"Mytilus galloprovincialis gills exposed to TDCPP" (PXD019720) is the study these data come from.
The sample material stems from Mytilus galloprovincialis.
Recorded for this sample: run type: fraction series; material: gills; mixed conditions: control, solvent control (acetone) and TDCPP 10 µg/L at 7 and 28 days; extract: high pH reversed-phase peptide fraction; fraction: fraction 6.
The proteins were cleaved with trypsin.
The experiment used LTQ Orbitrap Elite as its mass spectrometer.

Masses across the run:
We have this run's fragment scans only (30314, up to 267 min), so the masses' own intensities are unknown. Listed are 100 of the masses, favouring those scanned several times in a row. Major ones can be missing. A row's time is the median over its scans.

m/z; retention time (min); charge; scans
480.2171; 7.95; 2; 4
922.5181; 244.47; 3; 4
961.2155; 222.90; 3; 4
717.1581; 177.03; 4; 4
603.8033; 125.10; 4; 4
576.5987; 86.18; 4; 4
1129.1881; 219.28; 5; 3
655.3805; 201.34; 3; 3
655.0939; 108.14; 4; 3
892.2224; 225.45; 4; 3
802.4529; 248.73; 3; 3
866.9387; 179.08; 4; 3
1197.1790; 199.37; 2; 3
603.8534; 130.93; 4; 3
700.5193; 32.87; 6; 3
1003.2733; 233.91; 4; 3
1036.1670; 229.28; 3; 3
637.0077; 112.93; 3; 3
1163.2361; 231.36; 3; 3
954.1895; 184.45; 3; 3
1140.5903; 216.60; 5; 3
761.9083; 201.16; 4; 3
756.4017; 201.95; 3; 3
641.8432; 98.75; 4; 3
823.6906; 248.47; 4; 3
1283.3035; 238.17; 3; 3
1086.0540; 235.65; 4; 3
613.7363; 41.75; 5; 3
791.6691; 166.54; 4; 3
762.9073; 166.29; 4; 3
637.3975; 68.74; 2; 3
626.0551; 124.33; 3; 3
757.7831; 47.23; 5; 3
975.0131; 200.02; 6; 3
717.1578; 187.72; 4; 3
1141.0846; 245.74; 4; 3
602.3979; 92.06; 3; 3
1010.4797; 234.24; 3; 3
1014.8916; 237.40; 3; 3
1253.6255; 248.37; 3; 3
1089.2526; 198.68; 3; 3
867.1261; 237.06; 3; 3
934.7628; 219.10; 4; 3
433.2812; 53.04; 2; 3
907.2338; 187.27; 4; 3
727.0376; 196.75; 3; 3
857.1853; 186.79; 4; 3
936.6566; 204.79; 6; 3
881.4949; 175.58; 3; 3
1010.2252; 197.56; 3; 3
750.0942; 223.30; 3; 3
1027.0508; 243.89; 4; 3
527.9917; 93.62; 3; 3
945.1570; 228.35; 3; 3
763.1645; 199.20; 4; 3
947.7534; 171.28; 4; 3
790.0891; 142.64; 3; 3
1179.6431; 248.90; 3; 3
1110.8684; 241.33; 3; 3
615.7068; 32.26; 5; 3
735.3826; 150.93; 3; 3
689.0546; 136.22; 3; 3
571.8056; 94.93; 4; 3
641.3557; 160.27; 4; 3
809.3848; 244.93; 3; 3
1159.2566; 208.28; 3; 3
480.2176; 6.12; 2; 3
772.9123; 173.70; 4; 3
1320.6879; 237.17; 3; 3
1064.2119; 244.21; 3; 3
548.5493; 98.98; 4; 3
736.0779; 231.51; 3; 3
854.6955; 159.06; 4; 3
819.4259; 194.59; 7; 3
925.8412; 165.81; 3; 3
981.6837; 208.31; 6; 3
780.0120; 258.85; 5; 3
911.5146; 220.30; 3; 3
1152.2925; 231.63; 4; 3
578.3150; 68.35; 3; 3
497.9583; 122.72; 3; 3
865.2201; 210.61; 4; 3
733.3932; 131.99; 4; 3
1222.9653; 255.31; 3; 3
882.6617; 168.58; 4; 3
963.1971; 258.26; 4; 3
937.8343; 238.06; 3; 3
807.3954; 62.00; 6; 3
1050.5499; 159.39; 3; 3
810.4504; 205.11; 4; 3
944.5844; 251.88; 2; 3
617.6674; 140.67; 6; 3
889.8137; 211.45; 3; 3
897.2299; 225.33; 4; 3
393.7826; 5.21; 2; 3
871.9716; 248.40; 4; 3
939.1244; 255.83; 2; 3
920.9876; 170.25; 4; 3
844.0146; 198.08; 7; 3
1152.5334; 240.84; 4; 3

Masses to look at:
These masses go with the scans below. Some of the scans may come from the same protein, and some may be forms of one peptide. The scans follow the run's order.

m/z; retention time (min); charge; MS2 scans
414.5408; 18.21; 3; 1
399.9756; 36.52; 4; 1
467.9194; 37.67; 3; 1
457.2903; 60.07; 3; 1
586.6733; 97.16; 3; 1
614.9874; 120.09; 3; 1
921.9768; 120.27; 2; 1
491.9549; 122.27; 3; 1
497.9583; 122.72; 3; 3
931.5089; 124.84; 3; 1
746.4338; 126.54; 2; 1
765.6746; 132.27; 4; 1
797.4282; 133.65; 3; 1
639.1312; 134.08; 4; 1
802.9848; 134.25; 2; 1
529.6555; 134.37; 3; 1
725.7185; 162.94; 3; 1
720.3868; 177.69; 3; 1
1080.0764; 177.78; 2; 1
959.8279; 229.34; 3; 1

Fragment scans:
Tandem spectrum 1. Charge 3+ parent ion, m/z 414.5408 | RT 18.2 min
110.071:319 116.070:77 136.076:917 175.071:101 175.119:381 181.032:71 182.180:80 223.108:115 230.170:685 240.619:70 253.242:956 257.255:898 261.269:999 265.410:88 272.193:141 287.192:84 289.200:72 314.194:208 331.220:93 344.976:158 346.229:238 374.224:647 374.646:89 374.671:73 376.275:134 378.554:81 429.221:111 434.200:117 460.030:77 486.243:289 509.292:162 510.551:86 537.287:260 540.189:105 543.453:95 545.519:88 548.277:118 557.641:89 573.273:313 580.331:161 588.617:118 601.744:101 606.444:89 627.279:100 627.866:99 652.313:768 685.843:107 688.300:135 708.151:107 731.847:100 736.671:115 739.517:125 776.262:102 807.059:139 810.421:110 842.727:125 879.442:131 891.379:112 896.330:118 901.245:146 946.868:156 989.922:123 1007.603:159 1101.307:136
Proposed peptide: [TMT6plex]-GSYDSGDRR (0.99)
From: Heterogeneous nuclear ribonucleoprotein L (MGAL_10B087621, A0A8B6DVD9)
Marked peaks:
imm Y 136.08
y1 175.12
intact tag 230.17
b1 287.19
y2-NH3 314.19
y2 331.22
a2 346.23
b2 374.22
y3-NH3 429.22
y4-NH3 486.24
a3 509.29
b3 537.29
y5-NH3 573.27
b4 652.31
y6-NH3 688.30

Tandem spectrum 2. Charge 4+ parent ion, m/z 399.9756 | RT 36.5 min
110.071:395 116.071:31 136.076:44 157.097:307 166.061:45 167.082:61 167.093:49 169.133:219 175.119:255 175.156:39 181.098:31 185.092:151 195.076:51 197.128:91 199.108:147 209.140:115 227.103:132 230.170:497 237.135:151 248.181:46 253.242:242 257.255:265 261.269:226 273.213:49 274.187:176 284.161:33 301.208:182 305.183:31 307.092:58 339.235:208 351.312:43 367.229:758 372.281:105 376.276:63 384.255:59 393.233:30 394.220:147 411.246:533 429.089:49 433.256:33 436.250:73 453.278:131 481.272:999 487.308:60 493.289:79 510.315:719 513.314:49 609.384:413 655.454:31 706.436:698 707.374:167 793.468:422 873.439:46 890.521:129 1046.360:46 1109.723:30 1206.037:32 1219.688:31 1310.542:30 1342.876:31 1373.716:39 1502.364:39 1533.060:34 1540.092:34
Proposed peptide: [TMT6plex]-HNPEPSPVVHVR (0.99)
From: Heterogeneous nuclear ribonucleoprotein L (MGAL_10B087621, A0A8B6DVD9)
Marked peaks:
imm H 110.07
int PS-CO 157.10
int PS-H2O 167.08
int PV-CO 169.13
y1 175.12
int PS 185.09
int PV 197.13
int PE-CO 199.11
int VH-CO 209.14
int PE 227.10
intact tag 230.17
int VH 237.14
y2 274.19
int SPV 284.16
a1 339.24
b1 367.23
y3-H2O 393.23
y3-NH3 394.22
y3 411.25
int PVVH 433.26
a2 453.28
b2 481.27
y4-NH3 493.29
y4 510.32
y5 609.38
y6 706.44
b4 707.37
y7 793.47
b6-H2O 873.44
y8 890.52

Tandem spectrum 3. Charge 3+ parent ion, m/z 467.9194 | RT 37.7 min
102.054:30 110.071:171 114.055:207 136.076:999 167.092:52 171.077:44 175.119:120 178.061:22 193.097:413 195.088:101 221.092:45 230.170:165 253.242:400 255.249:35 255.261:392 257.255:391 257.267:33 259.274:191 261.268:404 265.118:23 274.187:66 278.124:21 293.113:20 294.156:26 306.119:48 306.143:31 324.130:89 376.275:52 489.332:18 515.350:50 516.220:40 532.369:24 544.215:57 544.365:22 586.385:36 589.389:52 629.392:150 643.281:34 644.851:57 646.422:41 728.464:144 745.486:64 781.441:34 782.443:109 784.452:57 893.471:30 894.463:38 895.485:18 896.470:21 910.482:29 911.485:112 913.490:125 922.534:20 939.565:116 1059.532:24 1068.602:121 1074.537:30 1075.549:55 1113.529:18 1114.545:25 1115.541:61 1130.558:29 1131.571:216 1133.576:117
Proposed peptide: [Acetyl]-AGYEGHVNK[TMT6plex]R (0.99)
From: Heterogeneous nuclear ribonucleoprotein L (MGAL_10B087621, A0A8B6DVD9)
Marked peaks:
imm E 102.05
imm H 110.07
b1 114.06
imm Y 136.08
b2 171.08
y1 175.12
intact tag 230.17
int GHV 294.16
int EGH-H2O 306.12
a3 306.14
int EGH 324.13
y2-NH3 515.35
y2 532.37
y3-NH3 629.39
y9++ 644.85
y3 646.42
y4-NH3 728.46
y4 745.49
y6-NH3 922.53
y6 939.57
y7 1068.60

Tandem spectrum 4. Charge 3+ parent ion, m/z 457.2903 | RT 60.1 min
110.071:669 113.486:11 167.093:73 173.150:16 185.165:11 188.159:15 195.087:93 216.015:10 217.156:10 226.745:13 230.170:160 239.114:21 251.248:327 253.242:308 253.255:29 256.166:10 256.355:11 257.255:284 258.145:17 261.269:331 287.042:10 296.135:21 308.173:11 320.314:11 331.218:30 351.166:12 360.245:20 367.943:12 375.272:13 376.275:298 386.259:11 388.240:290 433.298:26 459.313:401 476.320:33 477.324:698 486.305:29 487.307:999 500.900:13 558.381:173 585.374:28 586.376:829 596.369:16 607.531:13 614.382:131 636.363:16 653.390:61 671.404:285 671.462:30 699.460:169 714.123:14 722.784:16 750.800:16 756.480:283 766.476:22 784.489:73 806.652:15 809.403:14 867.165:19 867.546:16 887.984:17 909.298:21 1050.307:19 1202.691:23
Proposed peptide: [TMT6plex]-TGVVIGHTK[TMT6plex] (0.99)
From: Profilin (MGAL_10B041021, A0A8B6FT25)
Marked peaks:
imm H 110.07
int GH-CO 167.09
int GH 195.09
intact tag 230.17
int HT 239.11
int GVV 256.17
int GHT 296.14
int IGH 308.17
b1 331.22
a2 360.25
y1 376.28
b2 388.24
a3 459.31
y2 477.32
b3 487.31
a4 558.38
b4 586.38
y3-H2O 596.37
y3 614.38
y4-H2O 653.39
y4 671.40
a5 671.46
b5 699.46
b6 756.48
y5-H2O 766.48
y5 784.49

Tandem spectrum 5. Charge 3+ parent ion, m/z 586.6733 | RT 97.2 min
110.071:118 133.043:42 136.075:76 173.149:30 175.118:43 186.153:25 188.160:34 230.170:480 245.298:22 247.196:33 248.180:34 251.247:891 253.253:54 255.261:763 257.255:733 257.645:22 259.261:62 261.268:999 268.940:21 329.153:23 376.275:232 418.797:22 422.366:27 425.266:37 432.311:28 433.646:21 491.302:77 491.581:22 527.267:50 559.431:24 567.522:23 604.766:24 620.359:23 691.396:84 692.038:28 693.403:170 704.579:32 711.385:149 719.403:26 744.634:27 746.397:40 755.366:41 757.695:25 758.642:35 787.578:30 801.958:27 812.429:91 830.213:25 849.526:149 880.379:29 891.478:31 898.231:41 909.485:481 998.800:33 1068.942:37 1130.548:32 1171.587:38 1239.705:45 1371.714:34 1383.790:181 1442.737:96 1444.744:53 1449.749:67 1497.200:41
Proposed peptide: [TMT6plex]-K[TMT6plex]FDPTGYDK[TMT6plex] (0.99)
From: Katanin p60 ATPase-containing subunit A1 (MGAL_10B073171, A0A8B6DI49)
Marked peaks:
imm Y 136.08
intact tag 230.17
y1 376.28
b3++ 425.27
y2 491.30
a1 559.43
y4 711.39
y5 812.43
b3 849.53
y6-H2O 891.48
y6 909.49
y8 1171.59

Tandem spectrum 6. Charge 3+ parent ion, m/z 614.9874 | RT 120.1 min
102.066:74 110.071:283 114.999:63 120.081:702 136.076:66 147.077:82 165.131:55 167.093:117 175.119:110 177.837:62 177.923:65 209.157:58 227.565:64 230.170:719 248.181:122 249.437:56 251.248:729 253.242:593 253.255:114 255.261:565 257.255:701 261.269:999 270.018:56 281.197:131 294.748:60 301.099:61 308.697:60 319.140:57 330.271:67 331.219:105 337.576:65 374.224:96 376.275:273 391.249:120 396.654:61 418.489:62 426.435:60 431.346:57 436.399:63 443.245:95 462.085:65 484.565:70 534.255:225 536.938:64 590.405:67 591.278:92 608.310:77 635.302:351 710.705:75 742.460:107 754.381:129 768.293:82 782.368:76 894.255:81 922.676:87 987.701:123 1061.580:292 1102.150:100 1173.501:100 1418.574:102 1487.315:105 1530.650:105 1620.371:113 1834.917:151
Proposed peptide: [TMT6plex]-SGC[Carbamidomethyl]TFPEK[TMT6plex]PSFQ (0.90)
From: Adenosine kinase (MGAL_10B025993, A0A8B6EPD4)
Marked peaks:
imm F 120.08
y1 147.08
intact tag 230.17
b2 374.22
b3 534.26
b4 635.30
a5 754.38
b5 782.37
y7 1061.58

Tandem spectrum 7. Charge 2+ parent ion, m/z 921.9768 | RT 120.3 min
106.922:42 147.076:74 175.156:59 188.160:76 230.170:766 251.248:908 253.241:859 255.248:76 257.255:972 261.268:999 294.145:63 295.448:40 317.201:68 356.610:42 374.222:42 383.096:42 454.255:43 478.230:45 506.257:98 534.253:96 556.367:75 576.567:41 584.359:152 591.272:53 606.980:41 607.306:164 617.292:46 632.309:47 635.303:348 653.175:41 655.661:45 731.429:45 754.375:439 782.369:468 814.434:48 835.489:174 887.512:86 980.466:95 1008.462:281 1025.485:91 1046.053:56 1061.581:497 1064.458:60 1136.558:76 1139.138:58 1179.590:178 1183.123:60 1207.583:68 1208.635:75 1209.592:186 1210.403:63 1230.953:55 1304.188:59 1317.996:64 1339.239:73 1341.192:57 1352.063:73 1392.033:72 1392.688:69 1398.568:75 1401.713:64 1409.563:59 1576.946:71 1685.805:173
Same neutral mass as scan 6, in a different charge state and at about the same time. Shared peaks include that scan's b2, b3, b4, b5, y1 and y7.
Proposed peptide: [TMT6plex]-SGC[Carbamidomethyl]TFPEK[TMT6plex]PSFQ (0.99)
From: Adenosine kinase (MGAL_10B025993, A0A8B6EPD4)
Marked peaks:
y1 147.08
intact tag 230.17
y2 294.15
b1 317.20
b2 374.22
y4 478.23
a3 506.26
b3 534.25
int PEK[TMT6plex] 584.36
a4 607.31
b4-H2O 617.29
b4 635.30
int FPEK[TMT6plex] 731.43
a5 754.38
b5 782.37
y5 835.49
a7 980.47
b7 1008.46
y7 1061.58
y8 1208.64

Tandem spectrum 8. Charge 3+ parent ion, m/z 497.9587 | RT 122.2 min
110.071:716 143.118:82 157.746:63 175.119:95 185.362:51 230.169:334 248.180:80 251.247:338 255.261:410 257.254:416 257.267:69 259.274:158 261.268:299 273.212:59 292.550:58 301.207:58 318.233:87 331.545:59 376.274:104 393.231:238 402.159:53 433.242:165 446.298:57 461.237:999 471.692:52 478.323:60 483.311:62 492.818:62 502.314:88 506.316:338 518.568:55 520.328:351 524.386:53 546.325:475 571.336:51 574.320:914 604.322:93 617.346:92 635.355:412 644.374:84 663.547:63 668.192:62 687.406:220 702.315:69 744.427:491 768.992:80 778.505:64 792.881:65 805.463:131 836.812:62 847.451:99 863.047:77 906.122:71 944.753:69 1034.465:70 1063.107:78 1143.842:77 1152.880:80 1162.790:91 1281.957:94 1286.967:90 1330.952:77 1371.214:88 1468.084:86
Proposed peptide: [TMT6plex]-AC[Carbamidomethyl]IIGLDGSK[TMT6plex] (0.99)
From: Profilin (MGAL_10B041021, A0A8B6FT25)
Marked peaks:
intact tag 230.17
a1 273.21
b1 301.21
y1 376.27
a2 433.24
b2 461.24
y3-H2O 502.31
y3 520.33
a3 546.33
b3 574.32
y4-H2O 617.35
y4 635.36
b4 687.41
b5 744.43
y6 805.46

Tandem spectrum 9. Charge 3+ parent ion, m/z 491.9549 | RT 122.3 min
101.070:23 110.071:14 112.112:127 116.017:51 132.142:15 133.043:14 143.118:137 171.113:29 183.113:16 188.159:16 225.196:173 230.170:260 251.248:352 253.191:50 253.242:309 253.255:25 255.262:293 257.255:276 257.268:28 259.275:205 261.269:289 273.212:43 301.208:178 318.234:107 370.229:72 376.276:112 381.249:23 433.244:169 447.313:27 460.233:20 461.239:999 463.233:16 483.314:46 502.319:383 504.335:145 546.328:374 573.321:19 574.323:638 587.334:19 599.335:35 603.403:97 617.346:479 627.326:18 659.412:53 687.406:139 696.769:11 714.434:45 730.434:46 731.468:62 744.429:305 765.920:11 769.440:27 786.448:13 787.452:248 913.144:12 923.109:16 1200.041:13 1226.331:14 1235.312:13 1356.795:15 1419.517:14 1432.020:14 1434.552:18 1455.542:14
Against scan 8, this peptide measures about 18.01 Da lighter. Shared peaks include scan 8's b1, b2, b3, b4, b5 and y1. Shifted by that mass: that scan's y3 to 502.32, y4 to 617.35, y6 to 787.45.
Proposed peptide: [TMT6plex]-AC[Carbamidomethyl]IIGLDGS[Dehydrated]K[TMT6plex] (0.90)
From: Profilin (MGAL_10B041021, A0A8B6FT25)
Marked peaks:
imm C(cam) 133.04
int IG-CO 143.12
int IG 171.11
intact tag 230.17
a1 273.21
b1 301.21
y1 376.28
a2 433.24
b2 461.24
y3 502.32
a3 546.33
b3 574.32
y9++ 587.33
y4-H2O 599.34
y4 617.35
a4 659.41
b4 687.41
y5 730.43
b5 744.43
y6-H2O 769.44
y6 787.45

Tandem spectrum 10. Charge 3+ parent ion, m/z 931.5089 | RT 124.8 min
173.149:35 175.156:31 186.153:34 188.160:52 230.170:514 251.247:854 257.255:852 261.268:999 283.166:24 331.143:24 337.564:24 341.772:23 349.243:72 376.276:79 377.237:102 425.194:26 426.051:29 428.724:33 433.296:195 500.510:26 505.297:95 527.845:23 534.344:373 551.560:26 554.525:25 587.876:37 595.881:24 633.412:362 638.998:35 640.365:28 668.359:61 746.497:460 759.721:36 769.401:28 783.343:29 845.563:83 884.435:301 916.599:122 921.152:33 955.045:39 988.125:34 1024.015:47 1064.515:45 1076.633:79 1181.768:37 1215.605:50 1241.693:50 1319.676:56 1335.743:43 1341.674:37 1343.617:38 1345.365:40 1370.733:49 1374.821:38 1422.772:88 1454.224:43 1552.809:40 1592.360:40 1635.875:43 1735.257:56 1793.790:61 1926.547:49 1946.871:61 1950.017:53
Proposed peptide: [TMT6plex]-FQYTDK[TMT6plex]ESTGTC[Carbamidomethyl]AVIVTGK[TMT6plex] (0.99)
From: Adenosine kinase (MGAL_10B025993, A0A8B6EPD4)
Marked peaks:
intact tag 230.17
int C[Carbamidomethyl]AV 331.14
a1 349.24
y1 376.28
b1 377.24
y2 433.30
b2 505.30
y3 534.34
y4 633.41
a3 640.37
b3 668.36
y5 746.50
b4 769.40
y6 845.56
b5 884.44
y7 916.60
y14++ 955.05
b14++ 1024.02
y8 1076.63
b6 1241.69
y11 1335.74
b7 1370.73
y12 1422.77

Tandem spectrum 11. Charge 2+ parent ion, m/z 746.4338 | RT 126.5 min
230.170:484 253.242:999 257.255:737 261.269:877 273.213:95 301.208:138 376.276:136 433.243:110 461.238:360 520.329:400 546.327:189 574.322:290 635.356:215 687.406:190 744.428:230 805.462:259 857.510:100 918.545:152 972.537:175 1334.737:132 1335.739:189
Same neutral mass as scan 8, at another charge, but 4 min later. Recurring here: scan 8's b2, b3, b4, b5, y1, y3, y4 and y6.
Proposed peptide: [TMT6plex]-AC[Carbamidomethyl]IIGLDGSK[TMT6plex] (0.99)
From: Profilin (MGAL_10B041021, A0A8B6FT25)
Marked peaks:
intact tag 230.17
a1 273.21
b1 301.21
y1 376.28
a2 433.24
b2 461.24
y3 520.33
a3 546.33
b3 574.32
y4 635.36
b4 687.41
b5 744.43
y6 805.46
b6 857.51
y7 918.55
b7 972.54

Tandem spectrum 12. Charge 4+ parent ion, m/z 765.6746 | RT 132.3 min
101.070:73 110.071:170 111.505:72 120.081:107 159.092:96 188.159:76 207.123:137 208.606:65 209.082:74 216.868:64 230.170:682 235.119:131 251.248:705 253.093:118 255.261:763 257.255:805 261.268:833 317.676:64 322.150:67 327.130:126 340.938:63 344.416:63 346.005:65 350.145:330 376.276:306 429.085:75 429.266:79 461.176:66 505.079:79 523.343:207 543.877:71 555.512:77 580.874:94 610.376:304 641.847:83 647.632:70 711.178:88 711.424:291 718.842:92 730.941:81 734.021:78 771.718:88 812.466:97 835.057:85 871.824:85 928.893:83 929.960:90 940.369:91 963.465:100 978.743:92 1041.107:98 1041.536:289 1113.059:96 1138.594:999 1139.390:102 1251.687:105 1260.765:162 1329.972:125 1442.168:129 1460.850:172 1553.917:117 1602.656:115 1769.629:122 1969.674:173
Proposed peptide: [TMT6plex]-QAFLK[TMT6plex]DVAQPHDLPDNTTSFK[TMT6plex] (0.99)
From: Heterogeneous nuclear ribonucleoprotein L (MGAL_10B087621, A0A8B6DVD9)
Marked peaks:
imm Q 101.07
imm H 110.07
imm F 120.08
intact tag 230.17
int PDN 327.13
int PHD 350.15
y1 376.28
b2 429.27
y2 523.34
y3 610.38
y4 711.42
y5 812.47
y7 1041.54
y8 1138.59
y9 1251.69
b7 1260.77

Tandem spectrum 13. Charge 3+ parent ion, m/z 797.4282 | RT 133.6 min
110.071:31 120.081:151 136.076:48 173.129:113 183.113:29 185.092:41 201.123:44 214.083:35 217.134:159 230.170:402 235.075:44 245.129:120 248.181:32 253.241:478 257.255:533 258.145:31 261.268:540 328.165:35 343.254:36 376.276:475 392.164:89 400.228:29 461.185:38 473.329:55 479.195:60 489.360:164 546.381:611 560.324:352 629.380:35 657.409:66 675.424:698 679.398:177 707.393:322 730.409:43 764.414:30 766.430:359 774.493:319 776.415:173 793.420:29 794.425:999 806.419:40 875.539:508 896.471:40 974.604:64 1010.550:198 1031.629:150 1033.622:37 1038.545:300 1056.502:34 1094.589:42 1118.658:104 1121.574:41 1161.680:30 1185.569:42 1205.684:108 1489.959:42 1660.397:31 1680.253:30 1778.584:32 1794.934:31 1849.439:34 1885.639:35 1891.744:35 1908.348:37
Proposed peptide: SK[TMT6plex]DFSPFM[Oxidation]SSGVTVEGIK[TMT6plex] (0.98)
From: Profilin (MGAL_10B041021, A0A8B6FT25)
Marked peaks:
imm F 120.08
int VT-CO 173.13
int VT-H2O 183.11
int SP 185.09
int VT 201.12
int PF-CO 217.13
intact tag 230.17
int M[Oxidation]S 235.08
int PF 245.13
int GVT 258.15
y1 376.28
int PFM[Oxidation] 392.16
int SPFM[Oxidation] 479.20
y2 489.36
y3 546.38
b3 560.32
y4-H2O 657.41
y4 675.42
a4 679.40
b4 707.39
a5 766.43
y5 774.49
b5-H2O 776.42
b5 794.43
y6 875.54
y7 974.60
a7 1010.55
y8 1031.63
b7 1038.55
y9 1118.66
b8 1185.57
y10 1205.68

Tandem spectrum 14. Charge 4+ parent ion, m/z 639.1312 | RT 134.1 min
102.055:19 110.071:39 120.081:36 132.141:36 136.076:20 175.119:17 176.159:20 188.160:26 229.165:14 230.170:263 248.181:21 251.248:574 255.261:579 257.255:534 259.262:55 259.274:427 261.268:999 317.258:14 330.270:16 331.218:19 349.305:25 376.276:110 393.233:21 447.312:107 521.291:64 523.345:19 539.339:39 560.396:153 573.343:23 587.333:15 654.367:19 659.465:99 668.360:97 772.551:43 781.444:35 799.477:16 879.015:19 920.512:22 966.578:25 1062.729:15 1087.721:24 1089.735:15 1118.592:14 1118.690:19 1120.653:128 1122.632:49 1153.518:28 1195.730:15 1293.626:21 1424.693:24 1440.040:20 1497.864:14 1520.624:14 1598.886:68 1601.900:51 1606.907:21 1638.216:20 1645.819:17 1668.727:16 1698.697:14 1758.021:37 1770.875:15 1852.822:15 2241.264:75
Proposed peptide: [TMT6plex]-YQFLREEDNK[TMT6plex]LVLAK[TMT6plex] (0.99)
From: Profilin (MGAL_10B041021, A0A8B6FT25)
Marked peaks:
imm E 102.06
imm F 120.08
imm Y 136.08
intact tag 230.17
y1 376.28
b1 393.23
y2 447.31
b2 521.29
y3 560.40
y4 659.47
b3 668.36
y5 772.55
b4 781.44
b5-NH3 920.51
b8-NH3 1293.63
b9 1424.69

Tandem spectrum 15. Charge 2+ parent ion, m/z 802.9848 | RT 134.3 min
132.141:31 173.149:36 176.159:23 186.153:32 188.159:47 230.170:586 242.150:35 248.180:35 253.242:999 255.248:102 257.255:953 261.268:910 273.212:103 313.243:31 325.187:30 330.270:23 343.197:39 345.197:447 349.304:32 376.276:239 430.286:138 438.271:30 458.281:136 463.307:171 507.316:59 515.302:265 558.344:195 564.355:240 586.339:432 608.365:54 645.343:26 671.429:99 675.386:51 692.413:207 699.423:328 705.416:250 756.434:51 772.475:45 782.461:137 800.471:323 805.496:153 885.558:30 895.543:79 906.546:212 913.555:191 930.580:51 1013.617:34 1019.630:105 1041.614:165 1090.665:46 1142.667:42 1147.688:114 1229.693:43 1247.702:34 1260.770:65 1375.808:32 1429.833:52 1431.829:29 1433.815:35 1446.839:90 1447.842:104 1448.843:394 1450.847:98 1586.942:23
Proposed peptide: [TMT6plex]-DLGALTLQTSK[TMT6plex] (0.99)
From: Profilin (MGAL_10B041021, A0A8B6FT25)
Marked peaks:
intact tag 230.17
int LQ 242.15
int TLQ-H2O 325.19
int TLQ 343.20
b1 345.20
y1 376.28
a2 430.29
b2 458.28
y2 463.31
b3 515.30
a4 558.34
y3 564.36
b4 586.34
a5 671.43
y4-NH3 675.39
y4 692.41
b5 699.42
a6 772.48
b6-H2O 782.46
b6 800.47
y5 805.50
a7 885.56
b7-H2O 895.54
y6 906.55
b7 913.56
a8 1013.62
y7 1019.63
b8 1041.61
y8 1090.67
b9 1142.67
y9 1147.69
b10 1229.69
y10 1260.77

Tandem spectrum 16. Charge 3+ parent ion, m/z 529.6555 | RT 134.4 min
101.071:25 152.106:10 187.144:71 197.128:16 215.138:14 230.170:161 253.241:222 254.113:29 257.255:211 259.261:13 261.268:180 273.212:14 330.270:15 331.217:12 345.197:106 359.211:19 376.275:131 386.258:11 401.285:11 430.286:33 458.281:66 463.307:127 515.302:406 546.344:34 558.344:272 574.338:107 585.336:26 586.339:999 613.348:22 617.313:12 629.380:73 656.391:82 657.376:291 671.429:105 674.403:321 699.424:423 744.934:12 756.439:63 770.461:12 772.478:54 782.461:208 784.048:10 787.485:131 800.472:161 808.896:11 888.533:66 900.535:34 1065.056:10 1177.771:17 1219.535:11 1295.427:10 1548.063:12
Compared with scan 15, the neutral mass is about 18.01 Da lighter. The peaks in common include scan 15's b1, b2, b3, b4, b5, b6, y1 and y2. Shifted by that mass: scan 15's y3 to 546.34, y4 to 674.40, y5 to 787.49, y6 to 888.53.
Proposed peptide: [TMT6plex]-DLGALTLQT[Dehydrated]SK[TMT6plex] (0.85); or none of these (0.15)
From: Profilin (MGAL_10B041021, A0A8B6FT25)
Marked peaks:
imm Q 101.07
int LT-CO 187.14
int LT-H2O 197.13
int LT 215.14
intact tag 230.17
b1 345.20
y1 376.28
a2 430.29
b2 458.28
y2 463.31
b3 515.30
y3 546.34
a4 558.34
b4 586.34
y4-H2O 656.39
y4-NH3 657.38
a5 671.43
y4 674.40
b5 699.42
y5-NH3 770.46
a6 772.48
b6-H2O 782.46
y5 787.49
b6 800.47
y6 888.53

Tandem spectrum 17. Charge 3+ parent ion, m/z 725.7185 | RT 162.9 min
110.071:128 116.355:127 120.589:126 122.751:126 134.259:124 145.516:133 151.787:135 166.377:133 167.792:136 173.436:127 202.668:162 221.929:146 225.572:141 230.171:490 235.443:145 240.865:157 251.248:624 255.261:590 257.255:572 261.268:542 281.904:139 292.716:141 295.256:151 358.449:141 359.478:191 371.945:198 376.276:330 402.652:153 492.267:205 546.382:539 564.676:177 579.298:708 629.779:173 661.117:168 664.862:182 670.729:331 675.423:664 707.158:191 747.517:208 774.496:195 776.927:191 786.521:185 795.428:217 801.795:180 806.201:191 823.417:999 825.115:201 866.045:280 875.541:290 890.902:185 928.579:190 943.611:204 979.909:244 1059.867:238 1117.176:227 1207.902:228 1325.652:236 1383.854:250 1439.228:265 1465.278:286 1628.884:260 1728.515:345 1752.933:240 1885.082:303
Compared with scan 13, the neutral mass is about 215.13 Da lighter. The peaks in common include that scan's y1, y3, y4, y5 and y6. Shifted by that mass: that scan's b4 to 492.27 (b2 here), b5 to 579.30 (b3 here), b7 to 823.42 (b5 here).
Proposed peptide: [TMT6plex]-DFSPFM[Oxidation]SSGVTVEGIK[TMT6plex] (0.99)
From: Profilin (MGAL_10B041021, A0A8B6FT25)
Marked peaks:
intact tag 230.17
y1 376.28
b2 492.27
y3 546.38
b3 579.30
y4 675.42
y5 774.50
a5 795.43
b5 823.42
y6 875.54

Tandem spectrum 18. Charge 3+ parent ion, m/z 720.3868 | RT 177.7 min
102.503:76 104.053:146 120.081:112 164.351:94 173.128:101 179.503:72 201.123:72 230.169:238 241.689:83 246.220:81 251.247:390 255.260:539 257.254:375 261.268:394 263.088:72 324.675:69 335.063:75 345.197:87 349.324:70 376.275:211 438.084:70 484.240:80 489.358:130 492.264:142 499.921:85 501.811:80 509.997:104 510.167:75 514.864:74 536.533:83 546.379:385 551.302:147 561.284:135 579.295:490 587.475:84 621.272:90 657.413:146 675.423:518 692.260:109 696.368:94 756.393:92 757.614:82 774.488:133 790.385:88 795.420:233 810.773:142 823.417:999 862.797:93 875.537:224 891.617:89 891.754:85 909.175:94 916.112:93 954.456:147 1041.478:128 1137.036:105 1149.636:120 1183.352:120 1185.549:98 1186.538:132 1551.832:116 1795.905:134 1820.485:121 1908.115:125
Against scan 17, the neutral mass is about 16.00 Da lighter. The peaks in common include that scan's b2, b3, b5, y1, y3, y4, y5 and y6.
Proposed peptide: [TMT6plex]-DFSPFMSSGVTVEGIK[TMT6plex] (0.99)
From: Profilin (MGAL_10B041021, A0A8B6FT25)
Marked peaks:
imm M 104.05
imm F 120.08
int VT-CO 173.13
int VT 201.12
intact tag 230.17
b1 345.20
y1 376.28
y2 489.36
b2 492.26
y3 546.38
a3 551.30
b3-H2O 561.28
b3 579.30
y4-H2O 657.41
y4 675.42
y5 774.49
a5 795.42
b5 823.42
y6 875.54
b6 954.46
b9 1185.55

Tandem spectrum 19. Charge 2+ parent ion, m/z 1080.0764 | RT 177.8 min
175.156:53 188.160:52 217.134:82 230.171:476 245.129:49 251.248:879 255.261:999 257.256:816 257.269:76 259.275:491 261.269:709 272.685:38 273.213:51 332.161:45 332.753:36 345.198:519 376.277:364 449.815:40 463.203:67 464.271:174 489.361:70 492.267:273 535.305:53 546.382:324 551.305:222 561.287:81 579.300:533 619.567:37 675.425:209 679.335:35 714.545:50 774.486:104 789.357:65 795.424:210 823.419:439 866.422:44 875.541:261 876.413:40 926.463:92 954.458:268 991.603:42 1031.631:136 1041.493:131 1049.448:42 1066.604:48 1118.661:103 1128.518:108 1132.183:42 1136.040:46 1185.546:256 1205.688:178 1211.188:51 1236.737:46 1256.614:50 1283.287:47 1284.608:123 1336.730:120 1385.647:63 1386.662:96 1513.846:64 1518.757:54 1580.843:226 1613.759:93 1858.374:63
Same neutral mass as scan 18, in a different charge state and at about the same time. Recurring here: scan 18's b6, b9, y1, y2, y3, y4, y5 and y6.
Proposed peptide: [TMT6plex]-DFSPFMSSGVTVEGIK[TMT6plex] (0.99)
From: Profilin (MGAL_10B041021, A0A8B6FT25)
Marked peaks:
int PF-CO 217.13
intact tag 230.17
int PF 245.13
int FSP 332.16
b1 345.20
y1 376.28
int SPFM 463.20
a2 464.27
y2 489.36
b2 492.27
y3 546.38
a3 551.31
b3-H2O 561.29
b3 579.30
y4 675.43
y5 774.49
a5 795.42
b5 823.42
y6 875.54
a6 926.46
b6 954.46
y8 1031.63
b7 1041.49
y9 1118.66
b8 1128.52
b9 1185.55
y10 1205.69
a10 1256.61
b10 1284.61
y11 1336.73
b11 1385.65
b11 isotope 1386.66
y13 1580.84
b13 1613.76

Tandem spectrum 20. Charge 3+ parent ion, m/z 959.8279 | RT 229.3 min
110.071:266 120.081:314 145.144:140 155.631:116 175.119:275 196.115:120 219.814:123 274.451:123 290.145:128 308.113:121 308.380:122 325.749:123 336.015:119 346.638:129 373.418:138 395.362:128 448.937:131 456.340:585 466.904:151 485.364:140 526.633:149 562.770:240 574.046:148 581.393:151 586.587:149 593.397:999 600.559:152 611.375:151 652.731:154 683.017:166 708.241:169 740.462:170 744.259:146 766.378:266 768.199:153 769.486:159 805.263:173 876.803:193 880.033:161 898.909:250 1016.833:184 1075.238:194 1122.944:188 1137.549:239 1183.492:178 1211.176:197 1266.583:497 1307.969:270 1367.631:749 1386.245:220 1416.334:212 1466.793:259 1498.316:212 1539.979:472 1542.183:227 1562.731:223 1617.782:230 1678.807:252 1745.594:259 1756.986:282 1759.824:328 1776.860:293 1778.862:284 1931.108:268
Proposed peptide: [TMT6plex]-ILHFFNTPPTITEEEISELFDR (0.85); or none of these (0.15)
From: Heterogeneous nuclear ribonucleoprotein L (MGAL_10B087621, A0A8B6DVD9)
Marked peaks:
imm H 110.07
imm F 120.08
y1 175.12
y2 290.15
b2 456.34
b3 593.40
b4 740.46
y6 766.38
y9 1137.55
y10 1266.58
y11 1367.63
y14 1678.81

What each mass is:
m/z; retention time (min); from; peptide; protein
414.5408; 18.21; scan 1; [TMT6plex]-GSYDSGDRR; Heterogeneous nuclear ribonucleoprotein L (A0A8B6DVD9)
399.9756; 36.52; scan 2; [TMT6plex]-HNPEPSPVVHVR; Heterogeneous nuclear ribonucleoprotein L (A0A8B6DVD9)
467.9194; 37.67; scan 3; [Acetyl]-AGYEGHVNK[TMT6plex]R; Heterogeneous nuclear ribonucleoprotein L (A0A8B6DVD9)
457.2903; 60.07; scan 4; [TMT6plex]-TGVVIGHTK[TMT6plex]; Profilin (A0A8B6FT25)
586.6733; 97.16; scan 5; [TMT6plex]-K[TMT6plex]FDPTGYDK[TMT6plex]; Katanin p60 ATPase-containing subunit A1 (A0A8B6DI49)
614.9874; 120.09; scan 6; [TMT6plex]-SGC[Carbamidomethyl]TFPEK[TMT6plex]PSFQ; Adenosine kinase (A0A8B6EPD4)
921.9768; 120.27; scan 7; [TMT6plex]-SGC[Carbamidomethyl]TFPEK[TMT6plex]PSFQ; Adenosine kinase (A0A8B6EPD4)
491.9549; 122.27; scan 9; [TMT6plex]-AC[Carbamidomethyl]IIGLDGS[Dehydrated]K[TMT6plex]; Profilin (A0A8B6FT25)
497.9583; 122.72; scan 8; [TMT6plex]-AC[Carbamidomethyl]IIGLDGSK[TMT6plex]; Profilin (A0A8B6FT25)
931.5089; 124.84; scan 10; [TMT6plex]-FQYTDK[TMT6plex]ESTGTC[Carbamidomethyl]AVIVTGK[TMT6plex]; Adenosine kinase (A0A8B6EPD4)
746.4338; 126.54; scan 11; [TMT6plex]-AC[Carbamidomethyl]IIGLDGSK[TMT6plex]; Profilin (A0A8B6FT25)
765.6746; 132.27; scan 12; [TMT6plex]-QAFLK[TMT6plex]DVAQPHDLPDNTTSFK[TMT6plex]; Heterogeneous nuclear ribonucleoprotein L (A0A8B6DVD9)
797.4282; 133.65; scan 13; SK[TMT6plex]DFSPFM[Oxidation]SSGVTVEGIK[TMT6plex]; Profilin (A0A8B6FT25)
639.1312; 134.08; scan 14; [TMT6plex]-YQFLREEDNK[TMT6plex]LVLAK[TMT6plex]; Profilin (A0A8B6FT25)
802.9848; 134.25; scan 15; [TMT6plex]-DLGALTLQTSK[TMT6plex]; Profilin (A0A8B6FT25)
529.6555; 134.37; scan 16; [TMT6plex]-DLGALTLQT[Dehydrated]SK[TMT6plex]; Profilin (A0A8B6FT25)
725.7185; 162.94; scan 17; [TMT6plex]-DFSPFM[Oxidation]SSGVTVEGIK[TMT6plex]; Profilin (A0A8B6FT25)
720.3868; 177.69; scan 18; [TMT6plex]-DFSPFMSSGVTVEGIK[TMT6plex]; Profilin (A0A8B6FT25)
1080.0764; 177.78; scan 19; [TMT6plex]-DFSPFMSSGVTVEGIK[TMT6plex]; Profilin (A0A8B6FT25)
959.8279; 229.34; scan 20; [TMT6plex]-ILHFFNTPPTITEEEISELFDR; Heterogeneous nuclear ribonucleoprotein L (A0A8B6DVD9)

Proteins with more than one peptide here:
- Scans 1, 2, 3, 12 and 20: 5 peptides of Heterogeneous nuclear ribonucleoprotein L (MGAL_10B087621, A0A8B6DVD9). These scans cover residues 2-11, 25-36, 359-367, 464-484 and 517-538 of its 628 residues.
- Scans 4, 8, 9, 11, 13, 14, 15, 16, 17, 18 and 19: 6 peptides of Profilin (MGAL_10B041021, A0A8B6FT25). These scans cover residues 26-35, 61-93 and 96-115 of its 139 residues.
- Scans 6, 7 and 10: 2 peptides of Adenosine kinase (MGAL_10B025993, A0A8B6EPD4). These scans cover residues 136-154 and 357-368 of its 368 residues.